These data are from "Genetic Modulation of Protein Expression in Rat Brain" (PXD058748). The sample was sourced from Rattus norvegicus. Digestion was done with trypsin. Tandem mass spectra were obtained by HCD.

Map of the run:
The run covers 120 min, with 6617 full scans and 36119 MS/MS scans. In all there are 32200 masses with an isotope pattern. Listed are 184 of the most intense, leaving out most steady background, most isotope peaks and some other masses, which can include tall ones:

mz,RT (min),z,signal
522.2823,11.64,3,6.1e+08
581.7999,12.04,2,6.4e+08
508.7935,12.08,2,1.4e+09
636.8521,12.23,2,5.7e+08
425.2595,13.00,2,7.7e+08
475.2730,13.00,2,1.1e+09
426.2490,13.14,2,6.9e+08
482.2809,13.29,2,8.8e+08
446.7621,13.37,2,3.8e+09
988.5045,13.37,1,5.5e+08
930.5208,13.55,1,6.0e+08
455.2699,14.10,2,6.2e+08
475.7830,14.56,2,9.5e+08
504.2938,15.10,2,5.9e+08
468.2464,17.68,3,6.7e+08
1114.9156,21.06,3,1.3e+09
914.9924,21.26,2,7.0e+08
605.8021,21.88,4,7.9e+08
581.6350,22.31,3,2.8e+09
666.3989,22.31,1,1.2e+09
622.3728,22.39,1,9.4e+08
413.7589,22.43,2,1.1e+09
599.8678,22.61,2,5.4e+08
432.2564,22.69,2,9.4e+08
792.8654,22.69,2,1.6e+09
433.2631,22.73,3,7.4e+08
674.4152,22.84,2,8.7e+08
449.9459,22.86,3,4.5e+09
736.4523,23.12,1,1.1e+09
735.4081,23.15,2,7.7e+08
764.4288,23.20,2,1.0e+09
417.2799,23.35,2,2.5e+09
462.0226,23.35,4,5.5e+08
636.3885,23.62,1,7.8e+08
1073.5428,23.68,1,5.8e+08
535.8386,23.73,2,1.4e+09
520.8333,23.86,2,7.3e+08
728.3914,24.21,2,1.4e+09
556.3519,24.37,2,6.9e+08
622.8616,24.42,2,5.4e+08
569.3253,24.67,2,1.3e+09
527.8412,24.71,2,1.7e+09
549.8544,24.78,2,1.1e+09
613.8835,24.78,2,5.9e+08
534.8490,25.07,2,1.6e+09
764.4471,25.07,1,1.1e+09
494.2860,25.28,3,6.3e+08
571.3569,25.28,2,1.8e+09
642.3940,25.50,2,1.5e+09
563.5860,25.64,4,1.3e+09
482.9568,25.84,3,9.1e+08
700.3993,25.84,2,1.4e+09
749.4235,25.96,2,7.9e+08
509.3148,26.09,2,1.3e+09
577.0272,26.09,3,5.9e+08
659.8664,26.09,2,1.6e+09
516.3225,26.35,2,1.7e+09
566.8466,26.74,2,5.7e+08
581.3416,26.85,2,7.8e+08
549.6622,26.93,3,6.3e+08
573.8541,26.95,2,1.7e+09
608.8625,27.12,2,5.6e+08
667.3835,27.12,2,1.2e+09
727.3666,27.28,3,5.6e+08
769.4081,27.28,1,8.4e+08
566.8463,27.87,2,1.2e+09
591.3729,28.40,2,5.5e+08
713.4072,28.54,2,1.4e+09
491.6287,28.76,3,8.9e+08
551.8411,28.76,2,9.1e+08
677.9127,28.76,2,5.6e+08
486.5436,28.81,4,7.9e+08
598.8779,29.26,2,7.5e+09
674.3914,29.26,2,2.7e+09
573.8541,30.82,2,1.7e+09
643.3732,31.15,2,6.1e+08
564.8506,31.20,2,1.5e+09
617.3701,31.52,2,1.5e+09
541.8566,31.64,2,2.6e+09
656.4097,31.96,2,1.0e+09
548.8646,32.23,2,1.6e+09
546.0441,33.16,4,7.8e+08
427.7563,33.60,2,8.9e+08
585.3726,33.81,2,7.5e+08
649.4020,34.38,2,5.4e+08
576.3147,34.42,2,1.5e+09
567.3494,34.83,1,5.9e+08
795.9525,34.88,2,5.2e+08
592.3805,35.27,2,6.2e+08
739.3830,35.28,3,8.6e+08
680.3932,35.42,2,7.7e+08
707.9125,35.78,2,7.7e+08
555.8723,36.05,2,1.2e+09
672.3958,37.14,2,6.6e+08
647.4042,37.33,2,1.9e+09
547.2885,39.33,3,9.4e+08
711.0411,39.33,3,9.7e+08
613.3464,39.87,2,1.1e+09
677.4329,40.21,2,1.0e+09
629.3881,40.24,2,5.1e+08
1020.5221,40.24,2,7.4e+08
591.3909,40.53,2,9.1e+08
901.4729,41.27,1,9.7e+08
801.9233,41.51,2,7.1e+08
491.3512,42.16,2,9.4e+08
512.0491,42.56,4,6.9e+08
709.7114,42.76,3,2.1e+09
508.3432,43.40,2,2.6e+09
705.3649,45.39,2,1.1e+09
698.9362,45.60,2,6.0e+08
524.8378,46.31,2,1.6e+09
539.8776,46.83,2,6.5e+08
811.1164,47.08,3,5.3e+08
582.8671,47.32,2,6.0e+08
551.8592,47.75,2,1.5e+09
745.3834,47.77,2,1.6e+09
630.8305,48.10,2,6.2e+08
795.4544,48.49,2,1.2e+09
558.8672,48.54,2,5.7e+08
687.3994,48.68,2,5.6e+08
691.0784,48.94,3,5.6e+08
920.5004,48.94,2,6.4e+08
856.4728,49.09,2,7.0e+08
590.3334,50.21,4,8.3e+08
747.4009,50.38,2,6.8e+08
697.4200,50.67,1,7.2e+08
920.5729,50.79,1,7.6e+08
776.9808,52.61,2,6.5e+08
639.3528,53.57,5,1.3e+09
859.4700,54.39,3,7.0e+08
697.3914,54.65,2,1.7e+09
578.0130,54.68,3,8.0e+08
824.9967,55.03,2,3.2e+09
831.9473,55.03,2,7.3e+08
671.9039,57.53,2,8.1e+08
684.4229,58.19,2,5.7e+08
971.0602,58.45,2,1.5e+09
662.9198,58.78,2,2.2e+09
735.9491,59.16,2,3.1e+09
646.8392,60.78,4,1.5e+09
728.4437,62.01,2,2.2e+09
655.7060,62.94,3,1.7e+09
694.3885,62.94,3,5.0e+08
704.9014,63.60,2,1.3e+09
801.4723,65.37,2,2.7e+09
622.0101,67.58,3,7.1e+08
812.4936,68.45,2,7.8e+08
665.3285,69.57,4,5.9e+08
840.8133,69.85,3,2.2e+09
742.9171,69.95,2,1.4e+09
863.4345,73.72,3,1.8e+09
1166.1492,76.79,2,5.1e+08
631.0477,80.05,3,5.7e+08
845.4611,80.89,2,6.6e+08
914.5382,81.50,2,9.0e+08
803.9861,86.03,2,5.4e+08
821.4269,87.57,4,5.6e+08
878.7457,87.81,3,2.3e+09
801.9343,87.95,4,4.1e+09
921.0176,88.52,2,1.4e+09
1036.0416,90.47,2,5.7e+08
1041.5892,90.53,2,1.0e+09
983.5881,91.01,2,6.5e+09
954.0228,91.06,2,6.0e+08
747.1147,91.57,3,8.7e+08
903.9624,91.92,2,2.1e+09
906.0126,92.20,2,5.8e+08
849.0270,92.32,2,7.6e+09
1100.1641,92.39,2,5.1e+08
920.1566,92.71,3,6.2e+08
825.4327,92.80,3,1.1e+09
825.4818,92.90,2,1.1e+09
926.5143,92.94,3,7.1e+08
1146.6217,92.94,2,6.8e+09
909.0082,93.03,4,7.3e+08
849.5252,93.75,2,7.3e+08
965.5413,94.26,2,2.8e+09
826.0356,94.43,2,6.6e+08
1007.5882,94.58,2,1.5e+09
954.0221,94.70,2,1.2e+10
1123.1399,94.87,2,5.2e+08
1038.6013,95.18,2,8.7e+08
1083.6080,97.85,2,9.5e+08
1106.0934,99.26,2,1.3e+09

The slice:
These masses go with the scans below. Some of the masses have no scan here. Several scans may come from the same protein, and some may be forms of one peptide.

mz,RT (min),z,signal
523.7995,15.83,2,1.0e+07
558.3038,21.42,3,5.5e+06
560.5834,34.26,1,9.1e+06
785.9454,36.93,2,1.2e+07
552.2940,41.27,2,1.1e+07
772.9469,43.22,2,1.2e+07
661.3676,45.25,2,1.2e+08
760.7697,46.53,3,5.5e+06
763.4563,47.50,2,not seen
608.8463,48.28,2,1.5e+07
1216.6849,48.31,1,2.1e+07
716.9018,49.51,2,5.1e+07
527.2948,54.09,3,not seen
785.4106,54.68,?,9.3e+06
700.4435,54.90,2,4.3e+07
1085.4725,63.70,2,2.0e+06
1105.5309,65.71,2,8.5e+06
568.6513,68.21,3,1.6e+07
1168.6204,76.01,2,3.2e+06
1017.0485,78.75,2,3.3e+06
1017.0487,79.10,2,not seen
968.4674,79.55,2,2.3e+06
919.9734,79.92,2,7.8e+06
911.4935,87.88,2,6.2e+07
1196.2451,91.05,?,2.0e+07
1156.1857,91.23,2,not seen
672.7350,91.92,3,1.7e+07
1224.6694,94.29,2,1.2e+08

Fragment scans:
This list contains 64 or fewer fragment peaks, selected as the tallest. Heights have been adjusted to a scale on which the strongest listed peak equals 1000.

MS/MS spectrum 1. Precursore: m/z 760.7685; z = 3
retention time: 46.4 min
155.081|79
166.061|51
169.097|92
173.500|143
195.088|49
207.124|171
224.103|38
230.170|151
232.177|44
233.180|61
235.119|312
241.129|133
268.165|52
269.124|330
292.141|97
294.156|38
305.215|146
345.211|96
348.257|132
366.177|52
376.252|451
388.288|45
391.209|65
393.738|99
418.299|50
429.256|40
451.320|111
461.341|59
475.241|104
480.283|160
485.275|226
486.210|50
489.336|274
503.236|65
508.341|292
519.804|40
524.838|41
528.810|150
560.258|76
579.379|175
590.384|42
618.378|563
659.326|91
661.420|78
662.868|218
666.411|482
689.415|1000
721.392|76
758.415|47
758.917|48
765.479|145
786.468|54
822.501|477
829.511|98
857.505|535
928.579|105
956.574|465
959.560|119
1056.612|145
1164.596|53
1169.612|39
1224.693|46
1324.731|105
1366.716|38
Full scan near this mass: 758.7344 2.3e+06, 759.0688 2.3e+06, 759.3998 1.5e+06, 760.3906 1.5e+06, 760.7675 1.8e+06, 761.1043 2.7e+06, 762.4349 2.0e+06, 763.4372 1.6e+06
Peak labels: 451.320 (y1) | 508.341 (y2) | 579.379 (y3) | 666.411 (y4) | 765.479 (y5) | 822.501 (y6) | 959.560 (y7) | 480.283 (y7^2+) | 1056.612 (y8) | 528.810 (y8^2+) | 1324.731 (y11) | 662.868 (y11^2+) | 376.252 (b1) | 489.336 (b2) | 618.378 (b3) | 689.415 (b4) | 786.468 (b5) | 857.505 (b6) | 956.574 (b7) | 1224.693 (b10) | 758.415 (b13^2+) | 519.804 (y8-H2O^2+) | 721.392 (b12-NH3^2+) | 348.257 (a1) | 461.341 (a2) | 590.384 (a3) | 661.420 (a4) | 829.511 (a6) | 928.579 (a7) | 155.081 (int PG) | 169.097 (int AP) | 195.088 (int HG) | 207.124 (int PH-CO) | 235.119 (int PH) | 268.165 (int PAV) | 269.124 (int PGN) | 292.141 (int PHG) | 294.156 (int HGV) | 366.177 (int PGNP) | 391.209 (int PHGV) | 503.236 (int PGNPH) | 560.258 (int PGNPHG) | 305.215 (tag ion) | 758.917 (b13^2+ isotope)
Proposed peptide: [TMTpro]-AIEAPAVPGNPHGVSAGK[TMTpro], confident

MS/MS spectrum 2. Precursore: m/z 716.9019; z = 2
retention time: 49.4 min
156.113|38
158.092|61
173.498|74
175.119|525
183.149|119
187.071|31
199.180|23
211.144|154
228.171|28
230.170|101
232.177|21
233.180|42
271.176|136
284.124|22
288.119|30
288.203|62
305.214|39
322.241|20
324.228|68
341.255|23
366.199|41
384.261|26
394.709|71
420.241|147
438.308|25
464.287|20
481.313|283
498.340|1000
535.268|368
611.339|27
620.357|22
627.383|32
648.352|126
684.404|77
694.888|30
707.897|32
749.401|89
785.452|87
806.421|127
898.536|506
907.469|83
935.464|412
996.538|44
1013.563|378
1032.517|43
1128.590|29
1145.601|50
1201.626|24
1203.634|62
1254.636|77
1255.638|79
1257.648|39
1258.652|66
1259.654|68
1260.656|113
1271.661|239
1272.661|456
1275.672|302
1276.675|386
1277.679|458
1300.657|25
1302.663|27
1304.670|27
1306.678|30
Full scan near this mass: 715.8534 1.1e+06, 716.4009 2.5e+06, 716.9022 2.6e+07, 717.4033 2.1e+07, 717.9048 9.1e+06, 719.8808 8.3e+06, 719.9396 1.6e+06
Peak labels: 175.119 (y1) | 288.203 (y2) | 498.340 (y4) | 627.383 (y5) | 684.404 (y6) | 785.452 (y7) | 898.536 (y8) | 1013.563 (y9) | 420.241 (b1) | 535.268 (b2) | 648.352 (b3) | 749.401 (b4) | 806.421 (b5) | 935.464 (b6) | 1032.517 (b7) | 1145.601 (b8) | 158.092 (y1-NH3) | 271.176 (y2-NH3) | 384.261 (y3-NH3) | 481.313 (y4-NH3) | 996.538 (y9-NH3) | 620.357 (a3) | 907.469 (a6) | 707.897 (prec-H2O^2+) | 183.149 (int PL-CO) | 187.071 (int GE) | 211.144 (int PL) | 284.124 (int GEP) | 288.119 (int TGE) | 324.228 (int PLI) | 305.214 (tag ion)
Proposed peptide: [TMTpro]-DDITGEPLIR, confident

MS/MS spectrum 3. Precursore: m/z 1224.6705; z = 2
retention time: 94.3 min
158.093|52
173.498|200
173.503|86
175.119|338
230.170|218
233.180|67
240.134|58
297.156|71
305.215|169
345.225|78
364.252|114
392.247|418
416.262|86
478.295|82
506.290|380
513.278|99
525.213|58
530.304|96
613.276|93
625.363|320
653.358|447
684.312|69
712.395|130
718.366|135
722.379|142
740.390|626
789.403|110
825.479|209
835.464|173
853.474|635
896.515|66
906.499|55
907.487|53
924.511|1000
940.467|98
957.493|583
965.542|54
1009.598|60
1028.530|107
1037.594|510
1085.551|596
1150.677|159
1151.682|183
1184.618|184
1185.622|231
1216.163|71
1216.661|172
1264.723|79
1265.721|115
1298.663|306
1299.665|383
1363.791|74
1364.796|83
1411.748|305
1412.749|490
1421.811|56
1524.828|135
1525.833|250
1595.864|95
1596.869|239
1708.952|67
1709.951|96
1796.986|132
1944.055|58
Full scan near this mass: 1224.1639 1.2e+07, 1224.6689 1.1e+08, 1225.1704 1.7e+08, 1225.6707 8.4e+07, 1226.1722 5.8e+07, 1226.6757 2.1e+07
Peak labels: 175.119 (y1) | 345.225 (y3) | 416.262 (y4) | 530.304 (y5) | 718.366 (y7) | 789.403 (y8) | 957.493 (y10) | 1028.530 (y11) | 1085.551 (y12) | 1184.618 (y13) | 1298.663 (y14) | 1411.748 (y15) | 1524.828 (y16) | 1595.864 (y17) | 1708.952 (y18) | 392.247 (b1) | 506.290 (b2) | 653.358 (b3) | 740.390 (b4) | 853.474 (b5) | 924.511 (b6) | 1037.594 (b7) | 1150.677 (b8) | 1264.723 (b9) | 1363.791 (b10) | 158.093 (y1-NH3) | 513.278 (y5-NH3) | 940.467 (y10-NH3) | 722.379 (b4-H2O) | 835.464 (b5-H2O) | 906.499 (b6-H2O) | 907.487 (b6-NH3) | 364.252 (a1) | 478.295 (a2) | 625.363 (a3) | 712.395 (a4) | 825.479 (a5) | 896.515 (a6) | 1009.598 (a7) | 1216.163 (prec-NH3^2+) | 240.134 (int APA) | 297.156 (int GAPA) | 305.215 (tag ion) | 1151.682 (b8 isotope) | 1185.622 (y13 isotope) | 1216.661 (prec-NH3^2+ isotope) | 1265.721 (b9 isotope) | 1299.665 (y14 isotope) | 1364.796 (b10 isotope) | 1412.749 (y15 isotope) | 1709.951 (y18 isotope)
Proposed peptide: [TMTpro]-SNFSLAILNVGAPAAGMNAAVR, confident

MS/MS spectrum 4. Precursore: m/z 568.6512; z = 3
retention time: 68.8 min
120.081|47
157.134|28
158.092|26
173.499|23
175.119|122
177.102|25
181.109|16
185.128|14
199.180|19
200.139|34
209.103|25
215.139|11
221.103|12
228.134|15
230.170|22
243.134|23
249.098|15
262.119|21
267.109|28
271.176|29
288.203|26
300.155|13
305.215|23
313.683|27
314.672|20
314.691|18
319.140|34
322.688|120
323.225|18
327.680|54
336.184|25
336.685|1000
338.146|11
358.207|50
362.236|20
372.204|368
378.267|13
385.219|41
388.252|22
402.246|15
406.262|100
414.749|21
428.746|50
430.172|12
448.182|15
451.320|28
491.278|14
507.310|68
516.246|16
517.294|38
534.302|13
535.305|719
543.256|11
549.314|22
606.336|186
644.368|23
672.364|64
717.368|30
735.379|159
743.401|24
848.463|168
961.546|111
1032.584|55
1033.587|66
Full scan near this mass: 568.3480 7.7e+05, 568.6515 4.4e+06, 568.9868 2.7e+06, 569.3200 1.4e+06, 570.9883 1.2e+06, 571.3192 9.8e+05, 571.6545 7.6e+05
Peak labels: 175.119 (y1) | 288.203 (y2) | 402.246 (y3) | 549.314 (y4) | 606.336 (y5) | 735.379 (y6) | 848.463 (y7) | 961.546 (y8) | 1032.584 (y9) | 406.262 (b1) | 535.305 (b2) | 672.364 (b3) | 336.685 (b3^2+) | 743.401 (b4) | 372.204 (b4^2+) | 428.746 (b5^2+) | 158.092 (y1-NH3) | 271.176 (y2-NH3) | 385.219 (y3-NH3) | 717.368 (y6-H2O) | 517.294 (b2-H2O) | 327.680 (b3-H2O^2+) | 378.267 (a1) | 507.310 (a2) | 644.368 (a3) | 157.134 (int AL-CO) | 181.109 (int HA-CO) | 185.128 (int AL) | 200.139 (int NI-CO) | 209.103 (int HA) | 215.139 (int LE-CO) | 228.134 (int NI) | 243.134 (int LE) | 249.098 (int EH-H2O) | 262.119 (int FN) | 267.109 (int EH) | 300.155 (int LEG) | 319.140 (int GFN) | 338.146 (int EHA) | 448.182 (int EGFN) | 120.081 (F immonium) | 305.215 (tag ion) | 1033.587 (y9 isotope)
Proposed peptide: [TMTpro]-TEHALLEGFNIR, confident

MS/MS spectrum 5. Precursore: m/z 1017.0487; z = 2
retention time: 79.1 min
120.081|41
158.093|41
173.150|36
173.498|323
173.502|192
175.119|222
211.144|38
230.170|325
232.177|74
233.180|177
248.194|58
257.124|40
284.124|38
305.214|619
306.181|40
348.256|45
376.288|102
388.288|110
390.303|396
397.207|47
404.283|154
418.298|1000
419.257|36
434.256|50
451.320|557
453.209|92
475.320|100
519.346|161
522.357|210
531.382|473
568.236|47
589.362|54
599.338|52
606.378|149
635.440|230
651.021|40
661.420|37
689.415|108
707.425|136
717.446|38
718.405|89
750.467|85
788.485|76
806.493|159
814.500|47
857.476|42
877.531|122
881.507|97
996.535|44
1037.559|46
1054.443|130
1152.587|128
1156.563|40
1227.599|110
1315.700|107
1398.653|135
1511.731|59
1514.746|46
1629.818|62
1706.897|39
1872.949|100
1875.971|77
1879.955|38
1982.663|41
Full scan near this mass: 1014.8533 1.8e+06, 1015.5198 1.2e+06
Peak labels: 451.320 (y1) | 522.357 (y2) | 635.440 (y3) | 750.467 (y4) | 881.507 (y5) | 996.535 (y6) | 1156.563 (y7) | 1227.599 (y8) | 1514.746 (y11) | 418.298 (b1) | 519.346 (b2) | 606.378 (b3) | 707.425 (b4) | 806.493 (b5) | 877.531 (b6) | 1037.559 (b7) | 1152.587 (b8) | 1398.653 (b10) | 1511.731 (b11) | 689.415 (b4-H2O) | 788.485 (b5-H2O) | 390.303 (a1) | 305.214 (tag ion)
Proposed peptide: [TMTpro]-ITSTVAC[Carbamidomethyl]DMDLAK[TMTpro], confident

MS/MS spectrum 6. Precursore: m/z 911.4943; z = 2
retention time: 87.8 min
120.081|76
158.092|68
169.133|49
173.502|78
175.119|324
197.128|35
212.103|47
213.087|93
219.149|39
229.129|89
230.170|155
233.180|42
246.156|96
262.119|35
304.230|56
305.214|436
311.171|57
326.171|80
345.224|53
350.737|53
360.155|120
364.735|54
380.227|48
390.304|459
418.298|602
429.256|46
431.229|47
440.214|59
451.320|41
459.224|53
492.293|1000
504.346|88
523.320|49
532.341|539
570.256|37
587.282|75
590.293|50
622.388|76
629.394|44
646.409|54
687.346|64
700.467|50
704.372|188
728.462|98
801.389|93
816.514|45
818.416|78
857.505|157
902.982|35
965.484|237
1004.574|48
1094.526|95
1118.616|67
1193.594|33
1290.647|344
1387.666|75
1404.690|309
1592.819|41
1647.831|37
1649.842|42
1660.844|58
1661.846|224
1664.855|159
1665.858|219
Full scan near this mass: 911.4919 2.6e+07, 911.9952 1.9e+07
Peak labels: 175.119 (y1) | 246.156 (y2) | 345.224 (y3) | 492.293 (y4) | 704.372 (y6) | 818.416 (y7) | 965.484 (y8) | 1094.526 (y9) | 1193.594 (y10) | 1290.647 (y11) | 1404.690 (y12) | 418.298 (b1) | 532.341 (b2) | 629.394 (b3) | 728.462 (b4) | 857.505 (b5) | 1004.574 (b6) | 1118.616 (b7) | 158.092 (y1-NH3) | 229.129 (y2-NH3) | 590.293 (y5-NH3) | 687.346 (y6-NH3) | 801.389 (y7-NH3) | 1387.666 (y12-NH3) | 390.304 (a1) | 504.346 (a2) | 700.467 (a4) | 902.982 (prec-NH3^2+) | 169.133 (int PV-CO) | 197.128 (int PV) | 212.103 (int NP) | 213.087 (int PD) | 262.119 (int FN) | 311.171 (int NPV) | 326.171 (int PVE) | 360.155 (int PDF) | 440.214 (int NPVE) | 459.224 (int PDFV) | 587.282 (int PVEFN) | 120.081 (F immonium) | 305.214 (tag ion)
Proposed peptide: [TMTpro]-INPVEFNPDFVAR, confident

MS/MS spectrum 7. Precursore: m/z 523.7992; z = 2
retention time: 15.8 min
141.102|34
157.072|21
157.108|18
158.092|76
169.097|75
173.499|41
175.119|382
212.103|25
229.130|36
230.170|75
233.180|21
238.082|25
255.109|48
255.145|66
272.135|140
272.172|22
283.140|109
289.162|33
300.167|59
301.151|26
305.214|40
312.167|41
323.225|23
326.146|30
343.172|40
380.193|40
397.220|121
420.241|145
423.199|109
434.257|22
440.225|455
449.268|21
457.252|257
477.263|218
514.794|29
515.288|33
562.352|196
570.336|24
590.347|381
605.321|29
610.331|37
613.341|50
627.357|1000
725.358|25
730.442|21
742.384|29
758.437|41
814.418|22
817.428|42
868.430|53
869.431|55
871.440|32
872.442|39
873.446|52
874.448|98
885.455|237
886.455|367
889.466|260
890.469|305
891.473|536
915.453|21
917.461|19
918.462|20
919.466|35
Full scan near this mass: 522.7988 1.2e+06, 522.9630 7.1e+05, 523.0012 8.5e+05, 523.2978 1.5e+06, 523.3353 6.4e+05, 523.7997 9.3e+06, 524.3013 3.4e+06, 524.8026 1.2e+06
Peak labels: 175.119 (y1) | 272.172 (y2) | 457.252 (y4) | 229.130 (y4^2+) | 570.336 (y5) | 627.357 (y6) | 420.241 (b1) | 477.263 (b2) | 590.347 (b3) | 157.108 (y1-H2O) | 158.092 (y1-NH3) | 255.145 (y2-NH3) | 312.167 (y3-NH3) | 440.225 (y4-NH3) | 610.331 (y6-NH3) | 449.268 (a2) | 562.352 (a3) | 514.794 (prec-H2O^2+) | 515.288 (prec-NH3^2+) | 283.140 (int QGP) | 305.214 (tag ion)
Proposed peptide: [TMTpro]-DGLQGPR, fairly confident

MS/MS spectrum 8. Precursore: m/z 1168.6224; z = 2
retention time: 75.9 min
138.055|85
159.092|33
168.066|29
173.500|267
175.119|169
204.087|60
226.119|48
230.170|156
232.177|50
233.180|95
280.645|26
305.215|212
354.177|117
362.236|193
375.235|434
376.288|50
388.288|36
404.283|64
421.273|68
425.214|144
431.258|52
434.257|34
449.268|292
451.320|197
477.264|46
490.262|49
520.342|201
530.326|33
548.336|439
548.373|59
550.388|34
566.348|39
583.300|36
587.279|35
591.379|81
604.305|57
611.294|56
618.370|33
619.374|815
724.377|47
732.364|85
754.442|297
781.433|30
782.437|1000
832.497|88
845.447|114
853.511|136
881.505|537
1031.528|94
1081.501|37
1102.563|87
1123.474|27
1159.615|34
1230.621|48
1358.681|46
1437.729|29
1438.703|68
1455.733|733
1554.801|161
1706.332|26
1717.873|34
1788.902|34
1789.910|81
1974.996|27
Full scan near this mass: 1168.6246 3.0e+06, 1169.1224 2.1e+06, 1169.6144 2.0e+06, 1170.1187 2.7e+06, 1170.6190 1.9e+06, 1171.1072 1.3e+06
Peak labels: 175.119 (y1) | 375.235 (y3) | 490.262 (y4) | 604.305 (y5) | 732.364 (y6) | 845.447 (y7) | 1031.528 (y8) | 1102.563 (y9) | 1230.621 (y10) | 1358.681 (y11) | 1455.733 (y12) | 1554.801 (y13) | 1717.873 (y14) | 1788.902 (y15) | 1974.996 (y17) | 362.236 (b1) | 449.268 (b2) | 548.336 (b3) | 619.374 (b4) | 782.437 (b5) | 881.505 (b6) | 587.279 (y5-NH3) | 1437.729 (y12-H2O) | 1438.703 (y12-NH3) | 431.258 (b2-H2O) | 530.326 (b3-H2O) | 421.273 (a2) | 520.342 (a3) | 591.379 (a4) | 754.442 (a5) | 853.511 (a6) | 1159.615 (prec-H2O^2+) | 226.119 (int PQ) | 354.177 (int PQQ) | 425.214 (int PQQA) | 611.294 (int PQQAW) | 724.377 (int PQQAWI) | 159.092 (W immonium) | 305.215 (tag ion)
Proposed peptide: [TMTpro]-GSVAYVPQQAWIQNDSLR, confident

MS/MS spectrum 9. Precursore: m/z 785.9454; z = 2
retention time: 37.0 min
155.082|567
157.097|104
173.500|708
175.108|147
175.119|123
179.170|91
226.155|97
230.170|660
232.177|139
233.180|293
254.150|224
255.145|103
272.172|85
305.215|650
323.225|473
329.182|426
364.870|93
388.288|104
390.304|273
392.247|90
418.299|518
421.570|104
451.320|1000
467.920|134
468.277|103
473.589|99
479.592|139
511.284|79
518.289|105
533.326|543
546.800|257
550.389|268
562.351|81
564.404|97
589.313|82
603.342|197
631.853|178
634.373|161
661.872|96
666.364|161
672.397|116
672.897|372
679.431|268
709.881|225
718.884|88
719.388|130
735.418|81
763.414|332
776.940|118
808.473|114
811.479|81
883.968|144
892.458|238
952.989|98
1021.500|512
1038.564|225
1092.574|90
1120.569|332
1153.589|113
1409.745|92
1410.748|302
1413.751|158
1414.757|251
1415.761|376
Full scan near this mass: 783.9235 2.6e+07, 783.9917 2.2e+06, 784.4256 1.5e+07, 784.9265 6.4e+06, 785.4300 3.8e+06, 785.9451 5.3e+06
Peak labels: 451.320 (y1) | 550.389 (y2) | 679.431 (y3) | 808.473 (y4) | 1038.564 (y6) | 1153.589 (y7) | 418.299 (b1) | 533.326 (b2) | 634.373 (b3) | 763.414 (b4) | 892.458 (b5) | 1021.500 (b6) | 1120.569 (b7) | 390.304 (a1) | 735.418 (a4) | 1092.574 (a7) | 776.940 (prec-H2O^2+) | 305.215 (tag ion)
Proposed peptide: [TMTpro]-IDTEEEVK[TMTpro], confident

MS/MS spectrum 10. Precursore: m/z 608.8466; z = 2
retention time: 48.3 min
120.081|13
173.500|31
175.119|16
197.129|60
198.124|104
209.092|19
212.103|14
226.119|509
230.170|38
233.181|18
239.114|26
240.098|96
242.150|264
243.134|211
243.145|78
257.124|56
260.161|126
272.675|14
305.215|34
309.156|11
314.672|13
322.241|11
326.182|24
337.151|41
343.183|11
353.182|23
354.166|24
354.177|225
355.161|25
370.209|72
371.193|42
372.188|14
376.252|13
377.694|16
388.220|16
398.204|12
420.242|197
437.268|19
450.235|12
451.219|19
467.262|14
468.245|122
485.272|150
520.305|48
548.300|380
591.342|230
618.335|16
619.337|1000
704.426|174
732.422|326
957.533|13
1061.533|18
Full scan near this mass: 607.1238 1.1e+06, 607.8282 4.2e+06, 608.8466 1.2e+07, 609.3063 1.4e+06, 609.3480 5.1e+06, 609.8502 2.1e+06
Peak labels: 260.161 (y2) | 388.220 (y3) | 485.272 (y4) | 420.242 (b1) | 548.300 (b2) | 619.337 (b3) | 732.422 (b4) | 957.533 (b6) | 242.150 (y2-H2O) | 243.134 (y2-NH3) | 370.209 (y3-H2O) | 371.193 (y3-NH3) | 467.262 (y4-H2O) | 468.245 (y4-NH3) | 520.305 (a2) | 591.342 (a3) | 704.426 (a4) | 198.124 (int PQ-CO) | 226.119 (int PQ) | 257.124 (int QQ) | 354.177 (int PQQ) | 305.215 (tag ion)
Proposed peptide: [TMTpro]-DQAIPQQL, confident

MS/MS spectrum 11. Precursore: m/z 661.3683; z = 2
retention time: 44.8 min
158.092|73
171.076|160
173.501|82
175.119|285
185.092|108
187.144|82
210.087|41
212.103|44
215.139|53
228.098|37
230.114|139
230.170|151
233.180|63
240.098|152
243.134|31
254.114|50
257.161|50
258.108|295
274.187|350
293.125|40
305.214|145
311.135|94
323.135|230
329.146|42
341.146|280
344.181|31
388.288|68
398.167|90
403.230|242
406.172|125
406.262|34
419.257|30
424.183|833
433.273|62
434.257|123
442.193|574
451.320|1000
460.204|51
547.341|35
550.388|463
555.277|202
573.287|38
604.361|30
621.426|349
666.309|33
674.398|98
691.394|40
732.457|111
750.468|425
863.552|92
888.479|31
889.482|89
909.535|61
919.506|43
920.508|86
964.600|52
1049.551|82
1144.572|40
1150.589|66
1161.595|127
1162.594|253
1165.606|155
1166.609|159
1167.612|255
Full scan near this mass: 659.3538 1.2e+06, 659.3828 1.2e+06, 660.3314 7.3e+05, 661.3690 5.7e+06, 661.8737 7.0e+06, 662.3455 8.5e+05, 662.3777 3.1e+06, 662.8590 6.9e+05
Peak labels: 175.119 (y1) | 274.187 (y2) | 403.230 (y3) | 888.479 (y8) | 434.257 (b1) | 547.341 (b2) | 604.361 (b3) | 691.394 (b4) | 919.506 (b6) | 158.092 (y1-NH3) | 257.161 (y2-NH3) | 406.262 (a1) | 305.214 (tag ion)
Proposed peptide: [TMTpro]-ELGSLDEVR, fairly confident

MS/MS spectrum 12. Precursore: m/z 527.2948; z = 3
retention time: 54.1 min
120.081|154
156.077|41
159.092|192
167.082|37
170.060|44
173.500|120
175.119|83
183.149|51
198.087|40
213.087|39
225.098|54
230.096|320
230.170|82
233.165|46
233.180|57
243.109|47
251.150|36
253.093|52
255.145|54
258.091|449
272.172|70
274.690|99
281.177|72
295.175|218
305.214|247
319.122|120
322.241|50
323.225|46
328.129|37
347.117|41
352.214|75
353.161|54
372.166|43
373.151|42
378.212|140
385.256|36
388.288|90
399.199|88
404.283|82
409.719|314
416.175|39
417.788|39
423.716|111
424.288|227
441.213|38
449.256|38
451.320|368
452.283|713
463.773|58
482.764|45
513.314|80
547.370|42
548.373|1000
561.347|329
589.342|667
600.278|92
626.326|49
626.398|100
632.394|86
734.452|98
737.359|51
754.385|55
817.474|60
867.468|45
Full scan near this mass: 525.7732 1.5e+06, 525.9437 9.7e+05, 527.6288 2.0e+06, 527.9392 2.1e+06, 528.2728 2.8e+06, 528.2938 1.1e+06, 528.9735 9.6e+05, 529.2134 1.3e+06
Peak labels: 451.320 (y1) | 548.373 (y2) | 274.690 (y2^2+) | 734.452 (y3) | 452.283 (b1) | 589.342 (b2) | 295.175 (b2^2+) | 423.716 (b4^2+) | 424.288 (a1) | 561.347 (a2) | 230.096 (int PC[Carbamidomethyl]-CO) | 258.091 (int PC[Carbamidomethyl]) | 319.122 (int C[Carbamidomethyl]W-CO) | 347.117 (int C[Carbamidomethyl]W) | 120.081 (F immonium) | 159.092 (W immonium) | 305.214 (tag ion)
Proposed peptide: [TMTpro]-FHPC[Carbamidomethyl]WPK[TMTpro], fairly confident

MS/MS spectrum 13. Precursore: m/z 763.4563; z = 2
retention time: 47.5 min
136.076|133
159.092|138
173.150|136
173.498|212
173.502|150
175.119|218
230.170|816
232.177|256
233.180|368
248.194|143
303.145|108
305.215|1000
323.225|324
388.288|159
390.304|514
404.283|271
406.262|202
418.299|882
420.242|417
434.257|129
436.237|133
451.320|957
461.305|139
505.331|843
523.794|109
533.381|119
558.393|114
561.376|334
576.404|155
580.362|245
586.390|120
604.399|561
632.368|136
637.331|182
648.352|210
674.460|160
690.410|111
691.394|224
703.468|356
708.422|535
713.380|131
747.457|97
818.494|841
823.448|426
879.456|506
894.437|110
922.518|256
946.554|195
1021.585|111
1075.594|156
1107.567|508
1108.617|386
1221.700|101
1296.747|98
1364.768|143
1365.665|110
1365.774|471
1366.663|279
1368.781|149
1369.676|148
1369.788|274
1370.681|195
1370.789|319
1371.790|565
Peak labels: 451.320 (y1) | 580.362 (y2) | 708.422 (y3) | 823.448 (y4) | 922.518 (y5) | 1021.585 (y6) | 1108.617 (y7) | 418.299 (b1) | 505.331 (b2) | 604.399 (b3) | 703.468 (b4) | 818.494 (b5) | 946.554 (b6) | 1075.594 (b7) | 690.410 (y3-H2O) | 691.394 (y3-NH3) | 586.390 (b3-H2O) | 390.304 (a1) | 576.404 (a3) | 305.215 (tag ion)
Proposed peptide: [TMTpro]-LSVVDQEK[TMTpro], confident

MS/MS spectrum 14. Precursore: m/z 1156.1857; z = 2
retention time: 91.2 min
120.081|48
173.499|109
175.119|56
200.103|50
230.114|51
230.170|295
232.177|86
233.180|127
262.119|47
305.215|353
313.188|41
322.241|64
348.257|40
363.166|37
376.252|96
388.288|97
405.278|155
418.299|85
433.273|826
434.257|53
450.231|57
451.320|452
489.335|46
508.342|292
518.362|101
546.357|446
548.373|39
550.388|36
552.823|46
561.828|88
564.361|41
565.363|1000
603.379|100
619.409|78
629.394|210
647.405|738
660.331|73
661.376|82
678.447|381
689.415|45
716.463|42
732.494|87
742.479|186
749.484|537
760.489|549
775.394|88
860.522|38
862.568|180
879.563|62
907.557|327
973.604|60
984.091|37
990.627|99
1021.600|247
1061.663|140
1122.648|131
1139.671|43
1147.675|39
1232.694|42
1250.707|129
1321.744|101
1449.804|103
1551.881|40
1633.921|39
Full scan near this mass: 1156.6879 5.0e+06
Peak labels: 451.320 (y1) | 508.342 (y2) | 565.363 (y3) | 678.447 (y4) | 749.484 (y5) | 862.568 (y6) | 990.627 (y7) | 1061.663 (y8) | 1551.881 (y12) | 433.273 (b1) | 546.357 (b2) | 647.405 (b3) | 760.489 (b4) | 907.557 (b5) | 1021.600 (b6) | 1122.648 (b7) | 1250.707 (b8) | 1321.744 (b9) | 1449.804 (b10) | 1633.921 (b12) | 973.604 (y7-NH3) | 629.394 (b3-H2O) | 742.479 (b4-H2O) | 1232.694 (b8-H2O) | 405.278 (a1) | 518.362 (a2) | 619.409 (a3) | 732.494 (a4) | 879.563 (a5) | 1147.675 (prec-NH3^2+) | 200.103 (int QA) | 230.114 (int TQ) | 262.119 (int FN) | 313.188 (int AQI) | 363.166 (int FNT) | 120.081 (F immonium) | 305.215 (tag ion)
Proposed peptide: [TMTpro]-QLTIFNTQAQIAIGGK[TMTpro], confident

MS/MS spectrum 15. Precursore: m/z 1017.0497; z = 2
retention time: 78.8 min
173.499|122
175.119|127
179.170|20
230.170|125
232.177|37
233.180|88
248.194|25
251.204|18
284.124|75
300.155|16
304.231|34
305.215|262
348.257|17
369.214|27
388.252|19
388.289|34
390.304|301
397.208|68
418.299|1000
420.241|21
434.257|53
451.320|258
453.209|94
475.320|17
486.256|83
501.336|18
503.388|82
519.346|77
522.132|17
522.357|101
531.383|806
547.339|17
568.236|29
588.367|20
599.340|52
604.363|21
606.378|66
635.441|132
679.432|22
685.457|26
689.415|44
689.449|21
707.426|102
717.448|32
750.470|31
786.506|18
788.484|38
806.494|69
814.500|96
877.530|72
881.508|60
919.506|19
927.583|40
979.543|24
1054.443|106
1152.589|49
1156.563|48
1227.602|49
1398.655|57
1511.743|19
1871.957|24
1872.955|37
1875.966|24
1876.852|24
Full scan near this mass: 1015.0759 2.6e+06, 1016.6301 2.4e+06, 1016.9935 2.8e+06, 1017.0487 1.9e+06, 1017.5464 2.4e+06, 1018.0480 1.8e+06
Same precursor as scan 5 and at about the same time. Shared peaks include scan 5's b11, y1, y2, y3, y4, y5, y7 and y8.
Peak labels: 451.320 (y1) | 522.357 (y2) | 635.441 (y3) | 750.470 (y4) | 881.508 (y5) | 1156.563 (y7) | 1227.602 (y8) | 418.299 (b1) | 519.346 (b2) | 606.378 (b3) | 707.426 (b4) | 806.494 (b5) | 877.530 (b6) | 1152.589 (b8) | 1398.655 (b10) | 1511.743 (b11) | 501.336 (b2-H2O) | 588.367 (b3-H2O) | 689.415 (b4-H2O) | 788.484 (b5-H2O) | 390.304 (a1) | 679.432 (a4) | 300.155 (int DLA) | 522.132 (int C[Carbamidomethyl]DMD) | 305.215 (tag ion)
Proposed peptide: [TMTpro]-ITSTVAC[Carbamidomethyl]DMDLAK[TMTpro], confident

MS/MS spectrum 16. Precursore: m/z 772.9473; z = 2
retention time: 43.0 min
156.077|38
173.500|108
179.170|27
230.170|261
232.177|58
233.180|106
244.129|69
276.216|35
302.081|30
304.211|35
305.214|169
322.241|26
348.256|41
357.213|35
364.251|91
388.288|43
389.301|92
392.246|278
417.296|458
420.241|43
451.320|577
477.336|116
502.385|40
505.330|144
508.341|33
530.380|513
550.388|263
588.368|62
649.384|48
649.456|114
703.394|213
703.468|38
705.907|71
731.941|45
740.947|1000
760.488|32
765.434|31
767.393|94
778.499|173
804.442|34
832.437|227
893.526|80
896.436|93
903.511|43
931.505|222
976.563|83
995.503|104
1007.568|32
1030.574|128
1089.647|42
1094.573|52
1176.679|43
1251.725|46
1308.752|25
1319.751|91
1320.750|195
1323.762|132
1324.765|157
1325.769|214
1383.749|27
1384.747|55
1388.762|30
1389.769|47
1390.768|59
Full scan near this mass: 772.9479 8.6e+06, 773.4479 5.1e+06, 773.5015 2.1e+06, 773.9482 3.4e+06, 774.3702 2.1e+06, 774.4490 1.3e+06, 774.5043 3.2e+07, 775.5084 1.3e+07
Peak labels: 451.320 (y1) | 550.388 (y2) | 649.456 (y3) | 778.499 (y4) | 893.526 (y5) | 392.246 (b1) | 505.330 (b2) | 767.393 (b4) | 896.436 (b5) | 995.503 (b6) | 1094.573 (b7) | 760.488 (y4-H2O) | 976.563 (y6-CH4SO) | 1089.647 (y7-CH4SO) | 588.368 (b3-CH4SO) | 703.394 (b4-CH4SO) | 832.437 (b5-CH4SO) | 931.505 (b6-CH4SO) | 1030.574 (b7-CH4SO) | 364.251 (a1) | 477.336 (a2) | 740.947 (prec-CH4SO^2+) | 305.214 (tag ion)
Proposed peptide: [TMTpro]-SLM[Oxidation]DEVVK[TMTpro], confident

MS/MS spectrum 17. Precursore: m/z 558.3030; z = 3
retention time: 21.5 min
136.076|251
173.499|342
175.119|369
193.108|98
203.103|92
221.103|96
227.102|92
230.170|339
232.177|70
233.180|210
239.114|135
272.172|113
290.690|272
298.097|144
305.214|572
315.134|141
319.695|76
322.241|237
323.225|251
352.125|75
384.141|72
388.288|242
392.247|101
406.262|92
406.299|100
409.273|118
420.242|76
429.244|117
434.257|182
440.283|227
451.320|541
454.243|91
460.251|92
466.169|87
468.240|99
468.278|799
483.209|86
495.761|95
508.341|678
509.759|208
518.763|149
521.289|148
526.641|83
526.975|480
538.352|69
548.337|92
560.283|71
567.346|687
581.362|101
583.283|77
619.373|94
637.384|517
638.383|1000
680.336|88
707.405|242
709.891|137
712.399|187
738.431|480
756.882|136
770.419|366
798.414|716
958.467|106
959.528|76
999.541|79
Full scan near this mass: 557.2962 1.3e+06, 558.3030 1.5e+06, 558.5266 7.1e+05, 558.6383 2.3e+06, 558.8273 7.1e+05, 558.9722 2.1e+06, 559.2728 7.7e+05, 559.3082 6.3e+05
Peak labels: 451.320 (y1) | 508.341 (y2) | 637.384 (y3) | 738.431 (y4) | 468.278 (b1) | 567.346 (b2) | 638.383 (b3) | 798.414 (b4) | 468.240 (b5^2+) | 518.763 (b6^2+) | 583.283 (b7^2+) | 619.373 (y3-H2O) | 429.244 (y5-H2O^2+) | 509.759 (b6-H2O^2+) | 440.283 (a1) | 770.419 (a4) | 221.103 (int HT-H2O) | 239.114 (int HT) | 298.097 (int C[Carbamidomethyl]H) | 136.076 (Y immonium) | 305.214 (tag ion)
Proposed peptide: [TMTpro]-YVAC[Carbamidomethyl]HTEGK[TMTpro], confident

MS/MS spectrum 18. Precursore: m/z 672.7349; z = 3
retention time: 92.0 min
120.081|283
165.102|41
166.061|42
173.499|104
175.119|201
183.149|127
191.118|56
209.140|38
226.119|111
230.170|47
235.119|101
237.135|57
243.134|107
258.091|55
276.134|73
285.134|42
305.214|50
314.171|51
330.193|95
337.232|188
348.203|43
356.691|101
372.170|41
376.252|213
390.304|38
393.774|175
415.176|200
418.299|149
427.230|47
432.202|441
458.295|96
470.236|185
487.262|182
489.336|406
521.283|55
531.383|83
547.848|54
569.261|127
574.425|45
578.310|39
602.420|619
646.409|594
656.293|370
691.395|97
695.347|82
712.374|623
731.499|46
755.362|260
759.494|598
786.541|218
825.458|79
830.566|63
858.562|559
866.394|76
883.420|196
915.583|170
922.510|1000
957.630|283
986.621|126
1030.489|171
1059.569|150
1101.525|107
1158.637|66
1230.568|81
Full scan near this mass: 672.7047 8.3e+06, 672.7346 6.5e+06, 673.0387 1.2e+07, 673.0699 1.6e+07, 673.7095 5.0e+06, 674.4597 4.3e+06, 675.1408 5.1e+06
Peak labels: 175.119 (y1) | 487.262 (y4) | 712.374 (y6) | 356.691 (y6^2+) | 825.458 (y7) | 922.510 (y8) | 1059.569 (y9) | 1158.637 (y10) | 418.299 (b1) | 531.383 (b2) | 646.409 (b3) | 759.494 (b4) | 858.562 (b5) | 957.630 (b6) | 547.848 (b7^2+) | 470.236 (y4-NH3) | 695.347 (y6-NH3) | 521.283 (y9-H2O^2+) | 390.304 (a1) | 731.499 (a4) | 830.566 (a5) | 209.140 (int VH-CO) | 226.119 (int PQ) | 235.119 (int HP) | 237.135 (int VH) | 348.203 (int HPI) | 305.214 (tag ion)
Proposed peptide: [TMTpro]-LLDLVVHPIPQPSQR, confident
Probably mixed in: [TMTpro]-ALLALEAFQVSHPC[Carbamidomethyl]R (3+), giving 432.202 (y3) | 489.336 (b2) | 569.261 (y4) | 602.420 (b3) | 656.293 (y5) | 755.362 (y6) | 786.541 (b5) | 883.420 (y7) | 915.583 (b6) | 986.621 (b7) | 1030.489 (y8) | 1101.525 (y9) | 1230.568 (y10)

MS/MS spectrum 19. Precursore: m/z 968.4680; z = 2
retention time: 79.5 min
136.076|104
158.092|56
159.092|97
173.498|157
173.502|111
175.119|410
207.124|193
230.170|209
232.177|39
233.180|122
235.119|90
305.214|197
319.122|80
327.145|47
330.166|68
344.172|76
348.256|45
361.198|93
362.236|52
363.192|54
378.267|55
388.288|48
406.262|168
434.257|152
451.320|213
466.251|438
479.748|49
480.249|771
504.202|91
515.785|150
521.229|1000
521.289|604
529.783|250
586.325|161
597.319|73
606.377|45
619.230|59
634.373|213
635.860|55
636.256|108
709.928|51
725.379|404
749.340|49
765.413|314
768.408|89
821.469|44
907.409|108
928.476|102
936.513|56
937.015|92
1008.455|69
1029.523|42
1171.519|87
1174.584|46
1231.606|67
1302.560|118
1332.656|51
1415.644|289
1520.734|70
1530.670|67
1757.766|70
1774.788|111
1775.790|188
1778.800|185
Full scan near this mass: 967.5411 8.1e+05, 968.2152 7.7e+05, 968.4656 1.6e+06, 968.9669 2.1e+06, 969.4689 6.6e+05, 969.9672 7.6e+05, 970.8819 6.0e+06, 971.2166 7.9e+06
Peak labels: 175.119 (y1) | 361.198 (y2) | 521.229 (y3) | 636.256 (y4) | 749.340 (y5) | 907.409 (y7) | 1008.455 (y8) | 1171.519 (y9) | 1302.560 (y10) | 1415.644 (y11) | 1530.670 (y12) | 406.262 (b1) | 521.289 (b2) | 634.373 (b3) | 765.413 (b4) | 928.476 (b5) | 1029.523 (b6) | 158.092 (y1-NH3) | 344.172 (y2-NH3) | 504.202 (y3-NH3) | 619.230 (y4-NH3) | 378.267 (a1) | 606.377 (a3) | 330.166 (int TLD) | 136.076 (Y immonium) | 159.092 (W immonium) | 305.214 (tag ion)
Proposed peptide: [TMTpro]-TDIMYTGTLDC[Carbamidomethyl]WR, confident

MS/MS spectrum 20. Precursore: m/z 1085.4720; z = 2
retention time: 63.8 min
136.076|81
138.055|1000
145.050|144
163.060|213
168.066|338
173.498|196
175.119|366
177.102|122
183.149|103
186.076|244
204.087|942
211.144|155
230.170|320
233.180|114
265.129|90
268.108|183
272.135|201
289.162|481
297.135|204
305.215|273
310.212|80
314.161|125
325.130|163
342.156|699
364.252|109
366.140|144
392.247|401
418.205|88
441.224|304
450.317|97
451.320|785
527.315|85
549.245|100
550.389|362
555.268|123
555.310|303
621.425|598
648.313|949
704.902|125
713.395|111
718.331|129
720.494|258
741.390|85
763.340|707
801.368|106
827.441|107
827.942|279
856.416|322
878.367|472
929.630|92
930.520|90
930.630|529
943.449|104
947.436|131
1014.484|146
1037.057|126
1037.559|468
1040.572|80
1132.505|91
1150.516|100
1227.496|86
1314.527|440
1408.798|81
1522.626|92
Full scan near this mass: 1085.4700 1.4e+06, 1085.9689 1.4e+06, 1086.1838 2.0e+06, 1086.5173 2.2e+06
Peak labels: 175.119 (y1) | 289.162 (y2) | 418.205 (y3) | 549.245 (y4) | 648.313 (y5) | 763.340 (y6) | 878.367 (y7) | 1227.496 (y10) | 1314.527 (y11) | 392.247 (b1) | 555.310 (b2) | 741.390 (b3) | 856.416 (b4) | 943.449 (b5) | 1014.484 (b6) | 1522.626 (b10) | 272.135 (y2-NH3) | 364.252 (a1) | 527.315 (a2) | 713.395 (a3) | 136.076 (Y immonium) | 305.215 (tag ion)
Proposed peptide: [TMTpro]-SYWDSAYDDDVMENR, confident

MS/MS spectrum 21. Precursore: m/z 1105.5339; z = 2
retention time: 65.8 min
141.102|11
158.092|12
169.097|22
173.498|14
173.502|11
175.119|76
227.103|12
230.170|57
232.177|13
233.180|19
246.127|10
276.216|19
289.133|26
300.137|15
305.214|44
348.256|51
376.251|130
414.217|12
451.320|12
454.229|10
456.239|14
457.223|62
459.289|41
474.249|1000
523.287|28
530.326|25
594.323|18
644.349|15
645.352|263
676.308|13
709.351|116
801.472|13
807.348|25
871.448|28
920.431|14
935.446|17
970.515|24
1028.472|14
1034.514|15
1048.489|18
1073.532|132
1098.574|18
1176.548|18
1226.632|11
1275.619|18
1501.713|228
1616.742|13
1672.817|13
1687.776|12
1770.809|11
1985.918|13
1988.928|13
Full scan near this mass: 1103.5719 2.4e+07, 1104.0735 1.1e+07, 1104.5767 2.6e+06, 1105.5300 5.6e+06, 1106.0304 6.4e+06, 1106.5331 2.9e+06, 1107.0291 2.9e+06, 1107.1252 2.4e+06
Peak labels: 175.119 (y1) | 474.249 (y4) | 676.308 (y6) | 807.348 (y7) | 920.431 (y8) | 1048.489 (y9) | 1176.548 (y10) | 1275.619 (y11) | 1501.713 (y13) | 1616.742 (y14) | 1687.776 (y15) | 376.251 (b1) | 523.287 (b2) | 594.323 (b3) | 709.351 (b4) | 935.446 (b6) | 1034.514 (b7) | 158.092 (y1-NH3) | 289.133 (y2-NH3) | 456.239 (y4-H2O) | 457.223 (y4-NH3) | 1770.809 (y16-CH4SO) | 459.289 (b2-CH4SO) | 530.326 (b3-CH4SO) | 645.352 (b4-CH4SO) | 871.448 (b6-CH4SO) | 970.515 (b7-CH4SO) | 1098.574 (b8-CH4SO) | 1226.632 (b9-CH4SO) | 1672.817 (b13-CH4SO) | 348.256 (a1) | 1073.532 (prec-CH4SO^2+) | 141.102 (int PA-CO) | 169.097 (int PA) | 227.103 (int PE) | 300.137 (int PAM) | 454.229 (int PEVQ) | 305.214 (tag ion)
Proposed peptide: [TMTpro]-AM[Oxidation]ADPEVQQIMSDPAMR, confident

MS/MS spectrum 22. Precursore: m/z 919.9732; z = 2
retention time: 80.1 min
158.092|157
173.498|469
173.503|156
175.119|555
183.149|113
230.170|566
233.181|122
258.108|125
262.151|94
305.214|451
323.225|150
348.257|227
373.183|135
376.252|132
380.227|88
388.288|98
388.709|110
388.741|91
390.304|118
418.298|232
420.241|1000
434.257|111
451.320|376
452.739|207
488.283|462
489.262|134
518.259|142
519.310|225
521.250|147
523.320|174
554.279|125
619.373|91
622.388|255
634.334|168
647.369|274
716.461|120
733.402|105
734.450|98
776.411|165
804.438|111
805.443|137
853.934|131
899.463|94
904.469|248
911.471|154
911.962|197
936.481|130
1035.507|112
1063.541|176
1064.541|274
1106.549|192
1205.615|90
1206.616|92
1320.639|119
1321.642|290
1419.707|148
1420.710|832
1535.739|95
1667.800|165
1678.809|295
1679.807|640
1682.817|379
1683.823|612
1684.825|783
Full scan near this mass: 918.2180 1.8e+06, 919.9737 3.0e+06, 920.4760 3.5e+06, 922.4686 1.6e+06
Peak labels: 175.119 (y1) | 262.151 (y2) | 521.250 (y4) | 634.334 (y5) | 733.402 (y6) | 804.438 (y7) | 1063.541 (y9) | 1320.639 (y11) | 1419.707 (y12) | 420.241 (b1) | 519.310 (b2) | 647.369 (b3) | 776.411 (b4) | 904.469 (b5) | 1035.507 (b6) | 1106.549 (b7) | 1205.615 (b8) | 158.092 (y1-NH3) | 373.183 (y3-NH3) | 619.373 (a3) | 305.214 (tag ion) | 1206.616 (b8 isotope)
Proposed peptide: [TMTpro]-DVQEQMAVLMQSR, confident

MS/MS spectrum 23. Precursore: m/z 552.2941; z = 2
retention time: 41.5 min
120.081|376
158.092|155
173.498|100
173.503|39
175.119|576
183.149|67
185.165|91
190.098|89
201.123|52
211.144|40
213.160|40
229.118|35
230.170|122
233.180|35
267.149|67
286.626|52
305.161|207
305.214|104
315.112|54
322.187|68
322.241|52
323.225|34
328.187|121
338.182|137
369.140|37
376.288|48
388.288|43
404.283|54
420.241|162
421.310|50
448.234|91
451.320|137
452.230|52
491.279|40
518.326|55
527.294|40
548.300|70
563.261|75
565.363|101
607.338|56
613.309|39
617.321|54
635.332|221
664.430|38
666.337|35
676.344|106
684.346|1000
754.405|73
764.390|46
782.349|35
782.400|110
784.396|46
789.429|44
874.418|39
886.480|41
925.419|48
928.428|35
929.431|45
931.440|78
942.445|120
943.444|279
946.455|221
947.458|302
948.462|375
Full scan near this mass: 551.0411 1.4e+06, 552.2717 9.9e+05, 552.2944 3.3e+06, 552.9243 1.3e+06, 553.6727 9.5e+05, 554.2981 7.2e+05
Peak labels: 175.119 (y1) | 322.187 (y2) | 613.309 (y5) | 684.346 (y6) | 420.241 (b1) | 491.279 (b2) | 548.300 (b3) | 635.332 (b4) | 782.400 (b5) | 158.092 (y1-NH3) | 305.161 (y2-NH3) | 452.230 (y3-NH3) | 666.337 (y6-H2O) | 617.321 (b4-H2O) | 764.390 (b5-H2O) | 607.338 (a4) | 754.405 (a5) | 120.081 (F immonium) | 305.214 (tag ion)
Proposed peptide: [TMTpro]-DAGSFFR, confident

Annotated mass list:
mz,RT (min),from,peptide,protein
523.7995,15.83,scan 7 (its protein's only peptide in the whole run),[TMTpro]-DGLQGPR,Megf8 (rests on one peptide)
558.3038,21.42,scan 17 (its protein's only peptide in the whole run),[TMTpro]-YVAC[Carbamidomethyl]HTEGK[TMTpro],Slc5a5 (rests on one peptide)
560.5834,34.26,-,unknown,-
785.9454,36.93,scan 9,[TMTpro]-IDTEEEVK[TMTpro],Rabep1
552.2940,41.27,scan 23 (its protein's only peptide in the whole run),[TMTpro]-DAGSFFR,Adck1 (rests on one peptide)
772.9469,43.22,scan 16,[TMTpro]-SLM[Oxidation]DEVVK[TMTpro],Pgk1
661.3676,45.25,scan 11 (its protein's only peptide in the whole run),[TMTpro]-ELGSLDEVR,Blvra (rests on one peptide)
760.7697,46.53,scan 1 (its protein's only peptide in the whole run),[TMTpro]-AIEAPAVPGNPHGVSAGK[TMTpro],Bcas1 (rests on one peptide)
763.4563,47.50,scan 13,[TMTpro]-LSVVDQEK[TMTpro],Eno3
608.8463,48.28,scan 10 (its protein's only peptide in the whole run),[TMTpro]-DQAIPQQL,Stum (rests on one peptide)
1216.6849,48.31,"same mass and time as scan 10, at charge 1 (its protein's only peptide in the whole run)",[TMTpro]-DQAIPQQL,Stum (rests on one peptide)
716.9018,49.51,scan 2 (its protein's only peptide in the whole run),[TMTpro]-DDITGEPLIR,Ak2 (rests on one peptide)
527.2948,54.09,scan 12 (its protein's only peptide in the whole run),[TMTpro]-FHPC[Carbamidomethyl]WPK[TMTpro],Entpd2 (rests on one peptide)
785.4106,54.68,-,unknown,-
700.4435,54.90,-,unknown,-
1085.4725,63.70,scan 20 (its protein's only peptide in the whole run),[TMTpro]-SYWDSAYDDDVMENR,Snx17 (rests on one peptide)
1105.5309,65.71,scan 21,[TMTpro]-AM[Oxidation]ADPEVQQIMSDPAMR,Stip1
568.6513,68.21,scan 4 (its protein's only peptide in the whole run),[TMTpro]-TEHALLEGFNIR,Vps33b (rests on one peptide)
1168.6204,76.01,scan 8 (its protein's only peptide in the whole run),[TMTpro]-GSVAYVPQQAWIQNDSLR,Abcc1 (rests on one peptide)
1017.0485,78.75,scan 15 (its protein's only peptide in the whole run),[TMTpro]-ITSTVAC[Carbamidomethyl]DMDLAK[TMTpro],Gabrd (rests on one peptide)
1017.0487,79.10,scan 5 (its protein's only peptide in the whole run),[TMTpro]-ITSTVAC[Carbamidomethyl]DMDLAK[TMTpro],Gabrd (rests on one peptide)
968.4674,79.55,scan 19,[TMTpro]-TDIMYTGTLDC[Carbamidomethyl]WR,Slc25a5
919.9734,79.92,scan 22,[TMTpro]-DVQEQMAVLMQSR,Rabep1
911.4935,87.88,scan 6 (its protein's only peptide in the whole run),[TMTpro]-INPVEFNPDFVAR,Trmt112 (rests on one peptide)
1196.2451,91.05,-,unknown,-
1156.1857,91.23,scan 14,[TMTpro]-QLTIFNTQAQIAIGGK[TMTpro],Nrxn3
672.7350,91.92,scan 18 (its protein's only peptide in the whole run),[TMTpro]-LLDLVVHPIPQPSQR,Ahctf1 (rests on one peptide)
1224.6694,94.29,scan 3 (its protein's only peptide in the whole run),[TMTpro]-SNFSLAILNVGAPAAGMNAAVR,Pfkl (rests on one peptide)

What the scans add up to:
- Scans 9 and 22: 2 peptides of Rab GTPase-binding effector protein 1 (Rabep1, O35550). These scans cover residues 338-345 and 623-635 of its 862 residues.